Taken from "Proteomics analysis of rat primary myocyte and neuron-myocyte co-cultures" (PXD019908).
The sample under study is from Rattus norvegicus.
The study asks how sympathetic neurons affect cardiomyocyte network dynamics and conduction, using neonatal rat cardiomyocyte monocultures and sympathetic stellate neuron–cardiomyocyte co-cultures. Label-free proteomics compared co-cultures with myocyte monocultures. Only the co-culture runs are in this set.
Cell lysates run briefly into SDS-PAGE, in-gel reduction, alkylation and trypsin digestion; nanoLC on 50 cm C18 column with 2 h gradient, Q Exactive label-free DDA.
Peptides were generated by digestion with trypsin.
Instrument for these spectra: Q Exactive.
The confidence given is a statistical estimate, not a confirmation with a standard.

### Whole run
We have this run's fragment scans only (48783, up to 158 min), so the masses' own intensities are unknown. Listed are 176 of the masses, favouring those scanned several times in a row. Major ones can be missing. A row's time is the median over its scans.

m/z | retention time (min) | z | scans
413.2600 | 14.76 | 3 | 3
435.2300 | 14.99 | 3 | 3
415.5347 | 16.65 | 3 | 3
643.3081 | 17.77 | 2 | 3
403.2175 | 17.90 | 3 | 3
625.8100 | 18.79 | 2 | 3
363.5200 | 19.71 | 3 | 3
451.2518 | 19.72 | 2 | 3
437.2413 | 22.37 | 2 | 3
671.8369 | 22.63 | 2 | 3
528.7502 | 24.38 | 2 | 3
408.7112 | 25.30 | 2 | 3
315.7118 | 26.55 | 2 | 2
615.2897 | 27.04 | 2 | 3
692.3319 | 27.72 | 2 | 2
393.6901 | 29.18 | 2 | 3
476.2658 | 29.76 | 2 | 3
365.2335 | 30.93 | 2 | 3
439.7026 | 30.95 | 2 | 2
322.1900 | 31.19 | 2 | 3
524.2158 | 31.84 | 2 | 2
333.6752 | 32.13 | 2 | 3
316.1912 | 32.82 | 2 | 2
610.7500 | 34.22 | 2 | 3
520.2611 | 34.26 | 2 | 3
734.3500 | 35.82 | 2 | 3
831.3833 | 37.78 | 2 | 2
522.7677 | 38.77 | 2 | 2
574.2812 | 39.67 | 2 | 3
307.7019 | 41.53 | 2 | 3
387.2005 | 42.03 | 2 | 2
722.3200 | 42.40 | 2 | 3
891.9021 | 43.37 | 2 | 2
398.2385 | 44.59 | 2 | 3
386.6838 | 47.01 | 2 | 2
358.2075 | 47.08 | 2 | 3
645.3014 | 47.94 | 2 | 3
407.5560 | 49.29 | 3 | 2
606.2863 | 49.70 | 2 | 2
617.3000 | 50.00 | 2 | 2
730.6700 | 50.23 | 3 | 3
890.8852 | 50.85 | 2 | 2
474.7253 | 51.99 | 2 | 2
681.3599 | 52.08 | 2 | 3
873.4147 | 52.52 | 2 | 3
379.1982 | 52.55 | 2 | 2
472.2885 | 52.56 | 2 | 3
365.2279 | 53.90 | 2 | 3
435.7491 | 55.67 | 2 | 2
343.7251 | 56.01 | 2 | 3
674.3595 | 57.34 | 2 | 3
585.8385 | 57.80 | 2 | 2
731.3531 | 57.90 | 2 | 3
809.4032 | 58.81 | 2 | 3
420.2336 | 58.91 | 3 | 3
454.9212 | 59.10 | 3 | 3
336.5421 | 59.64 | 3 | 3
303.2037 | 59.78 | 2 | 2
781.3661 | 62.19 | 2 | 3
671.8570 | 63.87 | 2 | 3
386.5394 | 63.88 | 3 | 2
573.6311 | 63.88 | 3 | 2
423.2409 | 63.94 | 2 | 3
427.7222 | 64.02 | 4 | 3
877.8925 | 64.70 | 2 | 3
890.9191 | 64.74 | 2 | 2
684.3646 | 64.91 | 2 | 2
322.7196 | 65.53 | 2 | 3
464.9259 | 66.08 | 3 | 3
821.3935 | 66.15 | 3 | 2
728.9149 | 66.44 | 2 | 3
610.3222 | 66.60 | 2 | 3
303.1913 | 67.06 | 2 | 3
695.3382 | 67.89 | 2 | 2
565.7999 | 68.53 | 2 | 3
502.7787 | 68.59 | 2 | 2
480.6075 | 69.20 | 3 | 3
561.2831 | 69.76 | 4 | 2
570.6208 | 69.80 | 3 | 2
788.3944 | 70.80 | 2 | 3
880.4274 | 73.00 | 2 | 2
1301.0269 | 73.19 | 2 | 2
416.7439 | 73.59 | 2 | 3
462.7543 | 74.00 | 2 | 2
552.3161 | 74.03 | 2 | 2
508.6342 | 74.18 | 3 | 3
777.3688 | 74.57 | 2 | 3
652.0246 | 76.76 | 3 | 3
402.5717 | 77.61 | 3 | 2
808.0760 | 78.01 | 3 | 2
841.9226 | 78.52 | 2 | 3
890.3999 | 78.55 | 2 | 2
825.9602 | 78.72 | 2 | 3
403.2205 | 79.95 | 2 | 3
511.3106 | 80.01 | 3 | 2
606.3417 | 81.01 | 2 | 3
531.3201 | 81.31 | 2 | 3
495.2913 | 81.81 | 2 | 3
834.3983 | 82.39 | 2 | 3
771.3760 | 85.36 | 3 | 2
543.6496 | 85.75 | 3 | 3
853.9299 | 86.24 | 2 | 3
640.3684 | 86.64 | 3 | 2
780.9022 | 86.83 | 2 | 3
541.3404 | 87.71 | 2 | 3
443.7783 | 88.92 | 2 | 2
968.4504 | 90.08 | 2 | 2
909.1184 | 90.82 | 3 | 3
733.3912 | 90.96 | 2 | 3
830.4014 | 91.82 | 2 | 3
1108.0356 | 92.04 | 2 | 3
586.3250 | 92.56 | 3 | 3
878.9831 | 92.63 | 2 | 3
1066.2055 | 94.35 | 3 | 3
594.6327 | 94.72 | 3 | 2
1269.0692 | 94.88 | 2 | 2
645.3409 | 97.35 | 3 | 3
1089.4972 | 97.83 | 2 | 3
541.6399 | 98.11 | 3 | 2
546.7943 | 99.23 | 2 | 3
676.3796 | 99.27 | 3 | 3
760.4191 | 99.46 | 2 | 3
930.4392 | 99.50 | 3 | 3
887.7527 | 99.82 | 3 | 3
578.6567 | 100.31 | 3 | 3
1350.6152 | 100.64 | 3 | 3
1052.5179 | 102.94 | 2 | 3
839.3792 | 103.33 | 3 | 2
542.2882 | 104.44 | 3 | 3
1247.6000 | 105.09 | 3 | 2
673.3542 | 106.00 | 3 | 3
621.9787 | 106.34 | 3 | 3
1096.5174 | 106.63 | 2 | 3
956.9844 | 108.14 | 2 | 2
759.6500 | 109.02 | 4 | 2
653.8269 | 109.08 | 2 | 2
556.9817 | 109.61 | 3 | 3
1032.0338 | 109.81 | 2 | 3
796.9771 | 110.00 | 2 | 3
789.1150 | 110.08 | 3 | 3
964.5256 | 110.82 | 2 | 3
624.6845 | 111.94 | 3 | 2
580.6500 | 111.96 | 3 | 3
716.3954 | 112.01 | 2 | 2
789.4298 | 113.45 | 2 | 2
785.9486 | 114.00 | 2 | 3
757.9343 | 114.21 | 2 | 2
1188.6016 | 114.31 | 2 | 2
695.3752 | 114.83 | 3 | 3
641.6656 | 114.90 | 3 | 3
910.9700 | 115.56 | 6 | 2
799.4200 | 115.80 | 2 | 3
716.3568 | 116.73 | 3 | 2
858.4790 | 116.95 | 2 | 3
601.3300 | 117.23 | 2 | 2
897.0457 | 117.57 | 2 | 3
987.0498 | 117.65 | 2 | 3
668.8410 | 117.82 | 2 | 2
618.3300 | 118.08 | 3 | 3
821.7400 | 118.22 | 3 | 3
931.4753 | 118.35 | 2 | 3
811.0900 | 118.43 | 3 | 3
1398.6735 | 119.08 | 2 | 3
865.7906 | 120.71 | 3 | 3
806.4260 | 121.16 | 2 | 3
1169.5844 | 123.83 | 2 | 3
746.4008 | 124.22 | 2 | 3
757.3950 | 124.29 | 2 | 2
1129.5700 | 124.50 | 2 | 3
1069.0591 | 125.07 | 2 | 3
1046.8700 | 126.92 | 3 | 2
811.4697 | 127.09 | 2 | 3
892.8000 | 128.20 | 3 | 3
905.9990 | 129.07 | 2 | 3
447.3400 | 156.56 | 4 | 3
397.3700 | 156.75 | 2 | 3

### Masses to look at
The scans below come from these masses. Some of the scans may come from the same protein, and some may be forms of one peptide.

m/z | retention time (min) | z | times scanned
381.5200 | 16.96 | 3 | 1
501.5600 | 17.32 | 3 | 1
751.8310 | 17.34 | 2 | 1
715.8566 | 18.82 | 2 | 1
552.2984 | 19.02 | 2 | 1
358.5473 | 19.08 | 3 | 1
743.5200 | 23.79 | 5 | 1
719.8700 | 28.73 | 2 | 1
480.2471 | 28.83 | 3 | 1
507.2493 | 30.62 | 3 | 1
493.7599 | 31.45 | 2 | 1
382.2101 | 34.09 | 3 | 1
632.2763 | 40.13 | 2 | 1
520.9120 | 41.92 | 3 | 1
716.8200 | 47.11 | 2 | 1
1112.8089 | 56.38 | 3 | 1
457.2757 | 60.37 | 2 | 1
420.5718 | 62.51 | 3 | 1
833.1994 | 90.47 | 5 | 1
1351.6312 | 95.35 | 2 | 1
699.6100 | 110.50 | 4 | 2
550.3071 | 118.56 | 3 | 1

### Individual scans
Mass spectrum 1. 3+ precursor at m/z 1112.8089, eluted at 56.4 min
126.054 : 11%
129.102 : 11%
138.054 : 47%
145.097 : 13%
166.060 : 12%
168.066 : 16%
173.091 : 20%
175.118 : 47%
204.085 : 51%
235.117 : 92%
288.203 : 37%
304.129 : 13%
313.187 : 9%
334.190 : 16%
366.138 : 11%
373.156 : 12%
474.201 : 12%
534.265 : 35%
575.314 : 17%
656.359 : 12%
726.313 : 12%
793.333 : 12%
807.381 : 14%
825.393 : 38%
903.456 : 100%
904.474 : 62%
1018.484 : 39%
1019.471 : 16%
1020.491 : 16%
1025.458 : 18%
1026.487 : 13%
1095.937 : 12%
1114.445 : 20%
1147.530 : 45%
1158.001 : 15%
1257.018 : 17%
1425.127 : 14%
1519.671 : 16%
Top candidate: TAMSTPHVAEPAENEHDEQDEN[Deamidated]GAEASAELR (high)
Peak annotations:
y1	175.118
y2	288.203
y5	575.314
y9	903.456
y10	1018.484
y11	1147.530
y14	1519.671
b2	173.091
b3	304.129
b7	726.313
b8	825.393
b10	1025.458
b4-H2O	373.156
b5-H2O	474.201
b8-H2O	807.381
a2	145.097
int PH	235.117
int PHV	334.190
int PHVAE	534.265

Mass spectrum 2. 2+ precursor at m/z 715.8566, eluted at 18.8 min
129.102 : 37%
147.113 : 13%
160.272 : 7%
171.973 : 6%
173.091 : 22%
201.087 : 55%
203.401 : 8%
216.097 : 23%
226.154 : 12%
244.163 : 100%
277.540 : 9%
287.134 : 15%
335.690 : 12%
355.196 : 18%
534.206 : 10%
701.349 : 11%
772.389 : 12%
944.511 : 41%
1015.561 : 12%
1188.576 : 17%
Top candidate: AESQAADEKKEPK (high)
Peak annotations:
y1	147.113
y2	244.163
y8	944.511
y9	1015.561
b2	201.087
y1-H2O	129.102
y2-H2O	226.154
y3-H2O	355.196
a2	173.091
int SQ	216.097
int SQA	287.134

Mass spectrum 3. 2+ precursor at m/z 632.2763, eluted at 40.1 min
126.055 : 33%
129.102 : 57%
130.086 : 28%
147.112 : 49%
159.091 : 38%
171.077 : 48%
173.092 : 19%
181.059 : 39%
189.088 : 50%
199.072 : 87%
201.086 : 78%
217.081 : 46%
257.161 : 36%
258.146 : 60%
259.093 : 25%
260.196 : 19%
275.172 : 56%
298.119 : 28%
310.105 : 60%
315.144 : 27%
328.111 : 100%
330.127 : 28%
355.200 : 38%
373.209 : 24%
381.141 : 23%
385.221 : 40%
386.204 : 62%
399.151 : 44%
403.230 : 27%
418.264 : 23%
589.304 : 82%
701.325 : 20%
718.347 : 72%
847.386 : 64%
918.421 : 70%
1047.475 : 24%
Top candidate: ESEAEEWQQK (very high)
Peak annotations:
y1	147.112
y2	275.172
y3	403.230
y4	589.304
y5	718.347
y6	847.386
y7	918.421
y8	1047.475
b2	217.081
y1-H2O	129.102
y1-NH3	130.086
y2-H2O	257.161
y2-NH3	258.146
y3-NH3	386.204
y5-NH3	701.325
b2-H2O	199.072
b3-H2O	328.111
b4-H2O	399.151
a2	189.088
int EA-CO	173.092
int EA	201.086
int EE	259.093
int WQ	315.144
int EAE	330.127
Imm-W	159.091

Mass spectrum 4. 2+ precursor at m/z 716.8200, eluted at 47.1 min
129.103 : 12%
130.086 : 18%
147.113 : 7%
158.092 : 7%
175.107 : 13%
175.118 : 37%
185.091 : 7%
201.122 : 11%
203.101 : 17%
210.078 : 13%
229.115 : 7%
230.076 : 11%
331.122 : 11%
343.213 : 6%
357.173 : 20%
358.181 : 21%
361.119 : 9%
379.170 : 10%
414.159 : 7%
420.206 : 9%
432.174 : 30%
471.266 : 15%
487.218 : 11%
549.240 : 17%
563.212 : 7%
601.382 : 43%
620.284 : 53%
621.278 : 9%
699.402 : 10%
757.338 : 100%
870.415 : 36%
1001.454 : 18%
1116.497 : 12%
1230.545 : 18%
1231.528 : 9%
Top candidate: TTNDMIHAENMR (very high)
Peak annotations:
y1	175.118
y3	420.206
y4	549.240
y5	620.284
y6	757.338
y6^2	379.170
y7	870.415
y8	1001.454
y9	1116.497
y10	1230.545
b2	203.101
b4	432.174
b5	563.212
y1-NH3	158.092
b2-H2O	185.091
b4-H2O	414.159
a2	175.107
int ND	230.076
int TND	331.122
int NDM	361.119

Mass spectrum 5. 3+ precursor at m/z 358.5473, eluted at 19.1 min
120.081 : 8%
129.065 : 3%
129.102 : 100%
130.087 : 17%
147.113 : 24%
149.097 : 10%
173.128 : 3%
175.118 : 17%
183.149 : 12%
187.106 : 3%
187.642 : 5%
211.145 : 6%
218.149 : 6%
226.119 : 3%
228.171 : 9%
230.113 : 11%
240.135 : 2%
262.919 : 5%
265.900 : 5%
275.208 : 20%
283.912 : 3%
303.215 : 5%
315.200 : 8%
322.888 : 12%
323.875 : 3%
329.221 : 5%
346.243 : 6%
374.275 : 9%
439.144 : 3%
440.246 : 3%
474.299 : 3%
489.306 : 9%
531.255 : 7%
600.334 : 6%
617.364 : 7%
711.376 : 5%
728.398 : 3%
Top candidate: KVTQQDVKK (very high)
Peak annotations:
y1	147.113
y2	275.208
y3	374.275
y3^2	187.642
y4	489.306
y5	617.364
b2	228.171
b3	329.221
y1-H2O	129.102
y1-NH3	130.087
y5-NH3	600.334
y6-NH3	728.398
b2-NH3	211.145
b4-NH3	440.246

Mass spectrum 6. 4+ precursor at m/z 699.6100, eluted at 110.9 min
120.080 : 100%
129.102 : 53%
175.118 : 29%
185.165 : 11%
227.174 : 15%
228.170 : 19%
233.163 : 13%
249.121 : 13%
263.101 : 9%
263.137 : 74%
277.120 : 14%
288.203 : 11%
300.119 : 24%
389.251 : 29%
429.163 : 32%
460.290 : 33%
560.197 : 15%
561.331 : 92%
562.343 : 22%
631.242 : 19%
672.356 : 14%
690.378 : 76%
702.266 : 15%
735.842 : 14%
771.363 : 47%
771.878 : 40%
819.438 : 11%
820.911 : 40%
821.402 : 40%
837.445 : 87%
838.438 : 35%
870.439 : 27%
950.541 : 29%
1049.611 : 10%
Top candidate: no peptide assigned

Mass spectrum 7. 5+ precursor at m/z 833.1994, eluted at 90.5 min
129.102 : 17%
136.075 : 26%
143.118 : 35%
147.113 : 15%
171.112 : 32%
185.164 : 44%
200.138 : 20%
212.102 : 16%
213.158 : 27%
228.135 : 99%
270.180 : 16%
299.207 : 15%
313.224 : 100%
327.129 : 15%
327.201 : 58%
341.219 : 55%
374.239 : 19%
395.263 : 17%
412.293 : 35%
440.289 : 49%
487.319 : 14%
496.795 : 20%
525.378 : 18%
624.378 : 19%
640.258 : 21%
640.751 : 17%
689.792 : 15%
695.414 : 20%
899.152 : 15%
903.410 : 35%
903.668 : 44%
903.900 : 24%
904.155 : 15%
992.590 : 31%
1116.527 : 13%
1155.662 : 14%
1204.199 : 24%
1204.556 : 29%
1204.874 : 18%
Top candidate: LGGIVLPNDGQC[Carbamidomethyl]HLENNVYTM[Oxidation]SHYYDYPSIAHLVQK (high)
Peak annotations:
y1	147.113
y3	374.239
y4	487.319
y5	624.378
y6	695.414
y9	992.590
y9^2	496.795
y10	1155.662
y18^2	1116.527
b2	171.112
b3	228.135
b4	341.219
b5	440.289
y1-H2O	129.102
a2	143.118
a3	200.138
a4	313.224
a5	412.293
int IV-CO	185.164
int PN	212.102
int IV	213.158
int GIV	270.180
int PND	327.129
int GGIV	327.201
Imm-Y	136.075

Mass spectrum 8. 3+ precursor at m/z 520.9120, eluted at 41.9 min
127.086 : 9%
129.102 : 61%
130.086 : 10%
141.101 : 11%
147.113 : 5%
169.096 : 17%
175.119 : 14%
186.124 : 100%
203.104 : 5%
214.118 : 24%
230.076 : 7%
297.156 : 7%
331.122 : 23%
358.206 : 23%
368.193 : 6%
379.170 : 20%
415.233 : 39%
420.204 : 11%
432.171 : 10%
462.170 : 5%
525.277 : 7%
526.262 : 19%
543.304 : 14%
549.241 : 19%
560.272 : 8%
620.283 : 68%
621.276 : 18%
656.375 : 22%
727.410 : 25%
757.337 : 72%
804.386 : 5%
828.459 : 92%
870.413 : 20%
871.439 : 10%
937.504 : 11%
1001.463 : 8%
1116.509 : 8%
Against scan 4, this peptide measures about 128.09 Da heavier. The peaks in common include scan 4's y3, y4, y5, y6, y6^2, y7, y8 and y9. Moved by the same mass: scan 4's b4 to 560.272 (b5 here).
Top candidate: KTTNDMIHAENMR (very high)
Peak annotations:
y1	175.119
y3	420.204
y4	549.241
y5	620.283
y6	757.337
y6^2	379.170
y7	870.413
y8	1001.463
y9	1116.509
b5	560.272
b7	804.386
b4-H2O^2	214.118
int TND	331.122
int TTND	432.171
Likely also present: NVTAIQGPGGK/2 at m/z 521.29, with y1 147.113, y4 358.206, y7 656.375, y8 727.410, y9 828.459

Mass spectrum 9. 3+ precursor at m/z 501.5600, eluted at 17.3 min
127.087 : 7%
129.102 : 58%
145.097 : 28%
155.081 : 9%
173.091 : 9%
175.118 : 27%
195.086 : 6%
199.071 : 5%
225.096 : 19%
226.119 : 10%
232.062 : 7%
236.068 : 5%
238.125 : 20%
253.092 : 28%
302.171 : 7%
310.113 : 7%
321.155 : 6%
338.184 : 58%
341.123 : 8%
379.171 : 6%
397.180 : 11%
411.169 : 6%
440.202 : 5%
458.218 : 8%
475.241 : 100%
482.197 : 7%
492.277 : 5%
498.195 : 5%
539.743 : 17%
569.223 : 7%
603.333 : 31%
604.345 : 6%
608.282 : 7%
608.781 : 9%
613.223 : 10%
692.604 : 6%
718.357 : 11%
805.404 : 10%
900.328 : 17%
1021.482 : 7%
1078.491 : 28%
Top candidate: ATDHGSESDKHYR (high)
Peak annotations:
y1	175.118
y2	338.184
y3	475.241
y3^2	238.125
y4	603.333
y4^2	302.171
y5	718.357
y6	805.404
y8	1021.482
y9	1078.491
y9^2	539.743
y10^2	608.282
b2	173.091
b5	482.197
b6	569.223
b9	900.328
y2-NH3	321.155
y3-NH3	458.218
b2-H2O	155.081
a2	145.097
int HG	195.086
int DH-CO	225.096
int DH	253.092
int DHG	310.113
y10^2+i	608.781

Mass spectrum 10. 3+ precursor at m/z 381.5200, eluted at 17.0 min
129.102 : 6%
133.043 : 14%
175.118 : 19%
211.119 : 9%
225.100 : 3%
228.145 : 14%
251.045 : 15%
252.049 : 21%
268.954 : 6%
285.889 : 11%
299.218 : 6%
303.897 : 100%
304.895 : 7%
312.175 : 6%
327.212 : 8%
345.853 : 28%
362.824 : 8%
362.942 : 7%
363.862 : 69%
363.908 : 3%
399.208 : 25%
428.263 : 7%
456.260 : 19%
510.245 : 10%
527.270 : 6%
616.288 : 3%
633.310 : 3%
Top candidate: ARVEC[Carbamidomethyl]QSHR (very high)
Peak annotations:
y1	175.118
y2	312.175
y3	399.208
y4	527.270
b2	228.145
b3	327.212
b4	456.260
b5	616.288
y4-NH3	510.245
b2-NH3	211.119
a3	299.218
a4	428.263
Imm-C(cam)	133.043

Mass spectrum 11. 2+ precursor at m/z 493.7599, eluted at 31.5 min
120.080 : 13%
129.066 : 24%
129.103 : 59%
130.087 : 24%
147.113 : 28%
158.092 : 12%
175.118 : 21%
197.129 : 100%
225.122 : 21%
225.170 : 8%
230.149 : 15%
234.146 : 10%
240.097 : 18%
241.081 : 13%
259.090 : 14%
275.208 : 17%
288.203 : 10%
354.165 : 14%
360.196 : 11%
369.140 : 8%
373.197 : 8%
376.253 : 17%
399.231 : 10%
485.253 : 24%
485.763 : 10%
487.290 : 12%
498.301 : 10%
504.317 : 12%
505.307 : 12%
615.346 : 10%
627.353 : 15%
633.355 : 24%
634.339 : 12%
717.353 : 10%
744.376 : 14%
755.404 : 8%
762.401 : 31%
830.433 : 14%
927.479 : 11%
Top candidate: [Gln->pyro-Glu]-QIEEQTKK (very high)
Peak annotations:
y1	147.113
y2	275.208
y3	376.253
y4	504.317
y5	633.355
y6	762.401
b2	225.122
b3	354.165
y1-H2O	129.103
y1-NH3	130.087
y4-NH3	487.290
y5-H2O	615.346
y6-H2O	744.376
a2	197.129
parent-NH3^2	485.253
int TK	230.149
int EE-H2O	241.081
int EE	259.090
Likely also present: RLEVEQGR/2 at m/z 493.77, with y1 175.118, y3 360.196, b4 498.301, y6 717.353, b6 755.404, y7 830.433

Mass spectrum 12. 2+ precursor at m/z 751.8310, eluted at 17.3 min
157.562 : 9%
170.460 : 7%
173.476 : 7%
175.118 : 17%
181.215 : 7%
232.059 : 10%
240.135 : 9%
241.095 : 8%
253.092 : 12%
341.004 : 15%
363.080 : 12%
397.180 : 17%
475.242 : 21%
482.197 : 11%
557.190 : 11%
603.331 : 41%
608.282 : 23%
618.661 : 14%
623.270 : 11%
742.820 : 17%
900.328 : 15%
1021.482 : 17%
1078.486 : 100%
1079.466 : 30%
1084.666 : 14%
Same neutral mass as scan 9, at another charge and at about the same time. Recurring here: that scan's b5, b9, y1, y3, y4, y9 and y10^2.
Top candidate: ATDHGSESDKHYR (very high)
Peak annotations:
y1	175.118
y3	475.242
y4	603.331
y9	1078.486
y10^2	608.282
b5	482.197
b9	900.328
parent-H2O^2	742.820
int DH	253.092

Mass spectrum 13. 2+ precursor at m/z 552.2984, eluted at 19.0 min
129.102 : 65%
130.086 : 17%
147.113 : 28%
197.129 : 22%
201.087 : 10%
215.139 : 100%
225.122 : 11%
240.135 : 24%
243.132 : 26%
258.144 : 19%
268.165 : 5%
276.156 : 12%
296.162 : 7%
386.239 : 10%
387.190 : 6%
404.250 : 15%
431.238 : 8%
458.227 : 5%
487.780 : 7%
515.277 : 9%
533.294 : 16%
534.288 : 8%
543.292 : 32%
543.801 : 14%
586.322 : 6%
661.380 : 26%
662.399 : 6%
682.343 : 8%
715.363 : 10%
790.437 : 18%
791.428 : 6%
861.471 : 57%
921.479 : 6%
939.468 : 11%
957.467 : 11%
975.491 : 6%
Top candidate: ELAEKEKEK (very high)
Peak annotations:
y1	147.113
y2	276.156
y3	404.250
y4	533.294
y6	790.437
y7	861.471
y7^2	431.238
y8^2	487.780
b2	243.132
y1-H2O	129.102
y1-NH3	130.086
y2-H2O	258.144
y3-H2O	386.239
y4-H2O	515.277
b2-H2O	225.122
b3-H2O	296.162
b6-H2O	682.343
a2	215.139
parent-H2O^2	543.292
int AE	201.087
int EKE	387.190
int AEKE	458.227

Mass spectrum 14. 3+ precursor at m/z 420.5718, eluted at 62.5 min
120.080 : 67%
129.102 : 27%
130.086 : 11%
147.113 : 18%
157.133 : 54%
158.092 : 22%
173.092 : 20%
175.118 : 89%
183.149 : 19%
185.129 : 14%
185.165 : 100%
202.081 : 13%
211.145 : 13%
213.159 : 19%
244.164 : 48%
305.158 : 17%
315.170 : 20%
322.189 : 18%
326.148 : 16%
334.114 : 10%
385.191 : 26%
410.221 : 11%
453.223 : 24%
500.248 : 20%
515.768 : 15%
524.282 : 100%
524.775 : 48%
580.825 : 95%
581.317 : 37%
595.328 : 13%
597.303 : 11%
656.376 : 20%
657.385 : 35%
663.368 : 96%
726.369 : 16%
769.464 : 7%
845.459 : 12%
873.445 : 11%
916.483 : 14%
Top candidate: VLNNRPIMFR (very high)
Peak annotations:
y1	175.118
y2	322.189
y5	663.368
y8^2	524.282
y9^2	580.825
b2	213.159
y1-NH3	158.092
y7-NH3	916.483
y8-NH3^2	515.768
a2	185.165
int PI-CO	183.149
int PI	211.145
Imm-F	120.080

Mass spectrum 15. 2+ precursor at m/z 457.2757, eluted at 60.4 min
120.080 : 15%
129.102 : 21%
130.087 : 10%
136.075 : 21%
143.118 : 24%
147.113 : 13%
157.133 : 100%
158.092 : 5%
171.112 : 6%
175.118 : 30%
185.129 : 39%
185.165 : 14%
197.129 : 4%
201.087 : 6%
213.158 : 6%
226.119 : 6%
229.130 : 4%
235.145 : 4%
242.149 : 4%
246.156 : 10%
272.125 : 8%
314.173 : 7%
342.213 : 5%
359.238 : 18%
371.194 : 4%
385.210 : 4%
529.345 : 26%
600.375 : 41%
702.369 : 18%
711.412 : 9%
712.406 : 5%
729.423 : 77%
Top candidate: AIEAAVLAR (very high)
Peak annotations:
y1	175.118
y2	246.156
y3	359.238
y5	529.345
y6	600.375
y7	729.423
b2	185.129
b3	314.173
b4	385.210
y1-NH3	158.092
y2-NH3	229.130
y3-NH3	342.213
y7-H2O	711.412
y7-NH3	712.406
a2	157.133
int AV-CO	143.118
int AV	171.112
int VL-CO	185.165
int EA	201.087
int VL	213.158
int AAV	242.149
int EAA	272.125
int EAAV	371.194

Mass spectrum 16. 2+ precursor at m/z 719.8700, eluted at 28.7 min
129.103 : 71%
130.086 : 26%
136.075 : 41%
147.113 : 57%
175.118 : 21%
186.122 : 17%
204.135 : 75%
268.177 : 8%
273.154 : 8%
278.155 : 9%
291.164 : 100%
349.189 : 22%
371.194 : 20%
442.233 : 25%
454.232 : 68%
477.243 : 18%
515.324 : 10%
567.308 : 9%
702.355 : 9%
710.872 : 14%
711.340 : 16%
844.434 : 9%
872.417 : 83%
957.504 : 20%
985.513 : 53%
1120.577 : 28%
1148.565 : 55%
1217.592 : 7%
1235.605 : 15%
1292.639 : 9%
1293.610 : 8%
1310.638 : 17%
Top candidate: KRENTNEIYSGK (high)
Peak annotations:
y1	147.113
y2	204.135
y3	291.164
y4	454.232
y5	567.308
y11	1310.638
b7	872.417
b8	985.513
b9	1148.565
b10	1235.605
b11	1292.639
y1-H2O	129.103
y1-NH3	130.086
y3-H2O	273.154
y11-NH3	1293.610
b2-NH3	268.177
b10-H2O	1217.592
a7	844.434
a9	1120.577
parent-H2O^2	710.872
Imm-Y	136.075

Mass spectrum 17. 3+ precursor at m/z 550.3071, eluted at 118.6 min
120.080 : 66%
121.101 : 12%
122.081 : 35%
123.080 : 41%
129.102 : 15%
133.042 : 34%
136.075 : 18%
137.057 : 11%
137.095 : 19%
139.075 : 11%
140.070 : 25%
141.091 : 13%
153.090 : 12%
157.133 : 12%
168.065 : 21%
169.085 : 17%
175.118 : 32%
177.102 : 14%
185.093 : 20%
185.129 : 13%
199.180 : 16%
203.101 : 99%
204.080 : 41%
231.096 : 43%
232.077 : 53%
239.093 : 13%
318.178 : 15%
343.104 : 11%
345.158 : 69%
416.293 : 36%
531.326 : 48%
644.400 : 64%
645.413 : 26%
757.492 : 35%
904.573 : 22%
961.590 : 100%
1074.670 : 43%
Top candidate: TEC[Carbamidomethyl]ALLGFLLDLKR (moderate) or TEC[Carbamidomethyl]ALLGFILDLKR (very low)
Peak annotations (best match):
y1	175.118
y3	416.293
y4	531.326
y5	644.400
y6	757.492
y7	904.573
y8	961.590
y9	1074.670
b2	231.096
a2	203.101
int AL-CO	157.133
int AL	185.129
int LGF	318.178
int C[Carbamidomethyl]AL	345.158
Imm-F	120.080
Imm-C(cam)	133.042

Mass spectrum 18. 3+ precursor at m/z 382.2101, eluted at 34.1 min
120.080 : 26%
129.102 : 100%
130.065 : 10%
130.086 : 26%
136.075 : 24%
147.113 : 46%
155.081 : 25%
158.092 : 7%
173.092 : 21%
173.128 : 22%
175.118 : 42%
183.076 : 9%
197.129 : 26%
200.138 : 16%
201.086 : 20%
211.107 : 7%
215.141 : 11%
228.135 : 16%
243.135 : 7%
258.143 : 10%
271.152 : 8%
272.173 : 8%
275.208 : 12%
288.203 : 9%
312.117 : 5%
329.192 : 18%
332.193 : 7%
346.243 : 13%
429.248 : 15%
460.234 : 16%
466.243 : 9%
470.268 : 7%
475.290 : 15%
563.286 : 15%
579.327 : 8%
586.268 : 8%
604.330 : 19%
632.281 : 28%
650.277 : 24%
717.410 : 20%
Top candidate: VQAELEEAKK (very high)
Peak annotations:
y1	147.113
y2	275.208
y3	346.243
y4	475.290
y5	604.330
y6	717.410
b2	228.135
y1-H2O	129.102
y1-NH3	130.086
b2-NH3	211.107
a2	200.138

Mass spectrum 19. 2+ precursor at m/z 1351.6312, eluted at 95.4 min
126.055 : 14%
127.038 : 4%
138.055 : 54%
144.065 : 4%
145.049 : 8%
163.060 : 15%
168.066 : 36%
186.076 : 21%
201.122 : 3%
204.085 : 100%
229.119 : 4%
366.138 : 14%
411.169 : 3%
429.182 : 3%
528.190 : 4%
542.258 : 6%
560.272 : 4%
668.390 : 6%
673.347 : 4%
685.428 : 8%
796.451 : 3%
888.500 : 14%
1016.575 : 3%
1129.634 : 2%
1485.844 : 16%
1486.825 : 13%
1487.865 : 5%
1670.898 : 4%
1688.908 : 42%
Top candidate: no confident match

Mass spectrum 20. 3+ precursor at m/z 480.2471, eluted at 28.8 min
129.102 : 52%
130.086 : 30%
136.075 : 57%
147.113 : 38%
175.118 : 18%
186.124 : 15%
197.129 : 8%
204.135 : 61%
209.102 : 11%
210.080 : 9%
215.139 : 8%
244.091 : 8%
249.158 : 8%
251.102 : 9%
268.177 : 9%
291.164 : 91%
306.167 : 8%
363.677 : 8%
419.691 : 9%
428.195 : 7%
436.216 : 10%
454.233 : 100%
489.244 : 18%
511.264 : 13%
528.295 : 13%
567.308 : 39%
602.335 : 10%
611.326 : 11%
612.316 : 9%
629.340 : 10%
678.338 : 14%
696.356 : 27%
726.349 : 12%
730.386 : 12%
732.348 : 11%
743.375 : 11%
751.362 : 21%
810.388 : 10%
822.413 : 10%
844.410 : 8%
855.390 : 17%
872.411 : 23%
The same neutral mass as scan 16, at another charge and at about the same time. Shared peaks include scan 16's b7, y1, y2, y3, y4 and y5.
Top candidate: KRENTNEIYSGK (very high)
Peak annotations:
y1	147.113
y2	204.135
y3	291.164
y4	454.233
y5	567.308
y6	696.356
y7	810.388
b4	528.295
b5	629.340
b6	743.375
b7	872.411
y1-H2O	129.102
y1-NH3	130.086
y2-H2O	186.124
y4-H2O	436.216
y6-H2O	678.338
b2-NH3	268.177
b4-NH3	511.264
b5-H2O	611.326
b5-NH3	612.316
b5-H2O^2	306.167
b6-NH3	726.349
b6-NH3^2	363.677
b7-NH3	855.390
b7-NH3^2	428.195
int EN	244.091
int YS	251.102
Imm-Y	136.075

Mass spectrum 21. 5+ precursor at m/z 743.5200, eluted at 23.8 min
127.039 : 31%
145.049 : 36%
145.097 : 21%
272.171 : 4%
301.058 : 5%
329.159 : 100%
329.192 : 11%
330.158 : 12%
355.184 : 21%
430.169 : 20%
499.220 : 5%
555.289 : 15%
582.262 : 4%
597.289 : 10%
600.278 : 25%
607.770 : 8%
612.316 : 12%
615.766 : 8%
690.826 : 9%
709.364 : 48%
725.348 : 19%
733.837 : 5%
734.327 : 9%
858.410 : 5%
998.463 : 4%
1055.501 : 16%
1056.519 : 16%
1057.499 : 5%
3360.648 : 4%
Top candidate: no reliable match

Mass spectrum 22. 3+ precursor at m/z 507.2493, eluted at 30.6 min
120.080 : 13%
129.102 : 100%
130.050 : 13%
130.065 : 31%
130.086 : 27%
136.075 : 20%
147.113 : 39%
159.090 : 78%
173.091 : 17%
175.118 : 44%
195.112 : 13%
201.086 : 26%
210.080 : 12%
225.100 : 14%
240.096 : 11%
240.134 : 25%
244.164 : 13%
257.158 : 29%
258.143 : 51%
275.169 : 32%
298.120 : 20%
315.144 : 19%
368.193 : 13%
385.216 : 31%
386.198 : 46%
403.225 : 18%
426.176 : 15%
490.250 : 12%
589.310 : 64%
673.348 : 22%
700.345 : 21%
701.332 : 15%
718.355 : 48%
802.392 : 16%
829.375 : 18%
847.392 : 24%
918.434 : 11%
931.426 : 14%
Against scan 3, the neutral mass is about 256.19 Da heavier. The peaks in common include scan 3's y1, y2, y3, y4, y5, y6 and y7.
Top candidate: KKESEAEEWQQK (very high)
Peak annotations:
y1	147.113
y2	275.169
y3	403.225
y4	589.310
y5	718.355
y6	847.392
y7	918.434
b2^2	129.102
b6	673.348
b7	802.392
b8	931.426
y1-NH3	130.086
y2-H2O	257.158
y2-NH3	258.143
y3-H2O	385.216
y3-NH3	386.198
y5-H2O	700.345
y5-NH3	701.332
y6-H2O	829.375
int EA-CO	173.091
int EA	201.086
int WQ	315.144
Imm-W	159.090

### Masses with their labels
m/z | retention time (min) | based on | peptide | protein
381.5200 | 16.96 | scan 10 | ARVEC[Carbamidomethyl]QSHR | Psma7
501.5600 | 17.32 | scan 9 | ATDHGSESDKHYR | Opa1
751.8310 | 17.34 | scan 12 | ATDHGSESDKHYR | Opa1
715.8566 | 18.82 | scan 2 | AESQAADEKKEPK | Smarcc2
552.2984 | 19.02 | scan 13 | ELAEKEKEK | Msn
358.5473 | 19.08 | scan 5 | KVTQQDVKK | a variant or close relative of Msn
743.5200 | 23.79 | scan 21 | unassigned | -
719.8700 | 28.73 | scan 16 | KRENTNEIYSGK | Itgb1
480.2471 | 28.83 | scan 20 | KRENTNEIYSGK | Itgb1
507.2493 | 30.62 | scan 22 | KKESEAEEWQQK | a variant or close relative of Msn
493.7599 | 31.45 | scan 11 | [Gln->pyro-Glu]-QIEEQTKK | Msn
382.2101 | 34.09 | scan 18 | VQAELEEAKK | Lmnb2
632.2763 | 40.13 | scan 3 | ESEAEEWQQK | a variant or close relative of Msn
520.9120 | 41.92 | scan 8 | KTTNDMIHAENMR | Msn
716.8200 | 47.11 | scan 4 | TTNDMIHAENMR | Msn
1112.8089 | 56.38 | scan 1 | TAMSTPHVAEPAENEHDEQDEN[Deamidated]GAEASAELR | Msn
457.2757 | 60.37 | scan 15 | AIEAAVLAR | Aldh4a1
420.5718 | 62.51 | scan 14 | VLNNRPIMFR | G3bp1
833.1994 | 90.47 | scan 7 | LGGIVLPNDGQC[Carbamidomethyl]HLENNVYTM[Oxidation]SHYYDYPSIAHLVQK | Itgb1
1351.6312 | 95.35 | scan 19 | unassigned | -
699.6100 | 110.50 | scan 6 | unassigned | -
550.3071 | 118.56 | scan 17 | TEC[Carbamidomethyl]ALLGFLLDLKR (I or L uncertain) | Atp2b1 (or a close relative)

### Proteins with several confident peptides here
- Scans 1, 3, 4, 5, 8, 11, 13 and 22: 8 peptides of Moesin (Msn, O35763) or of its close relatives.
- Scans 7, 16 and 20: 2 peptides of Integrin beta-1 (Itgb1, P49134). These scans cover residues 290-325 and 541-552 of its 799 residues.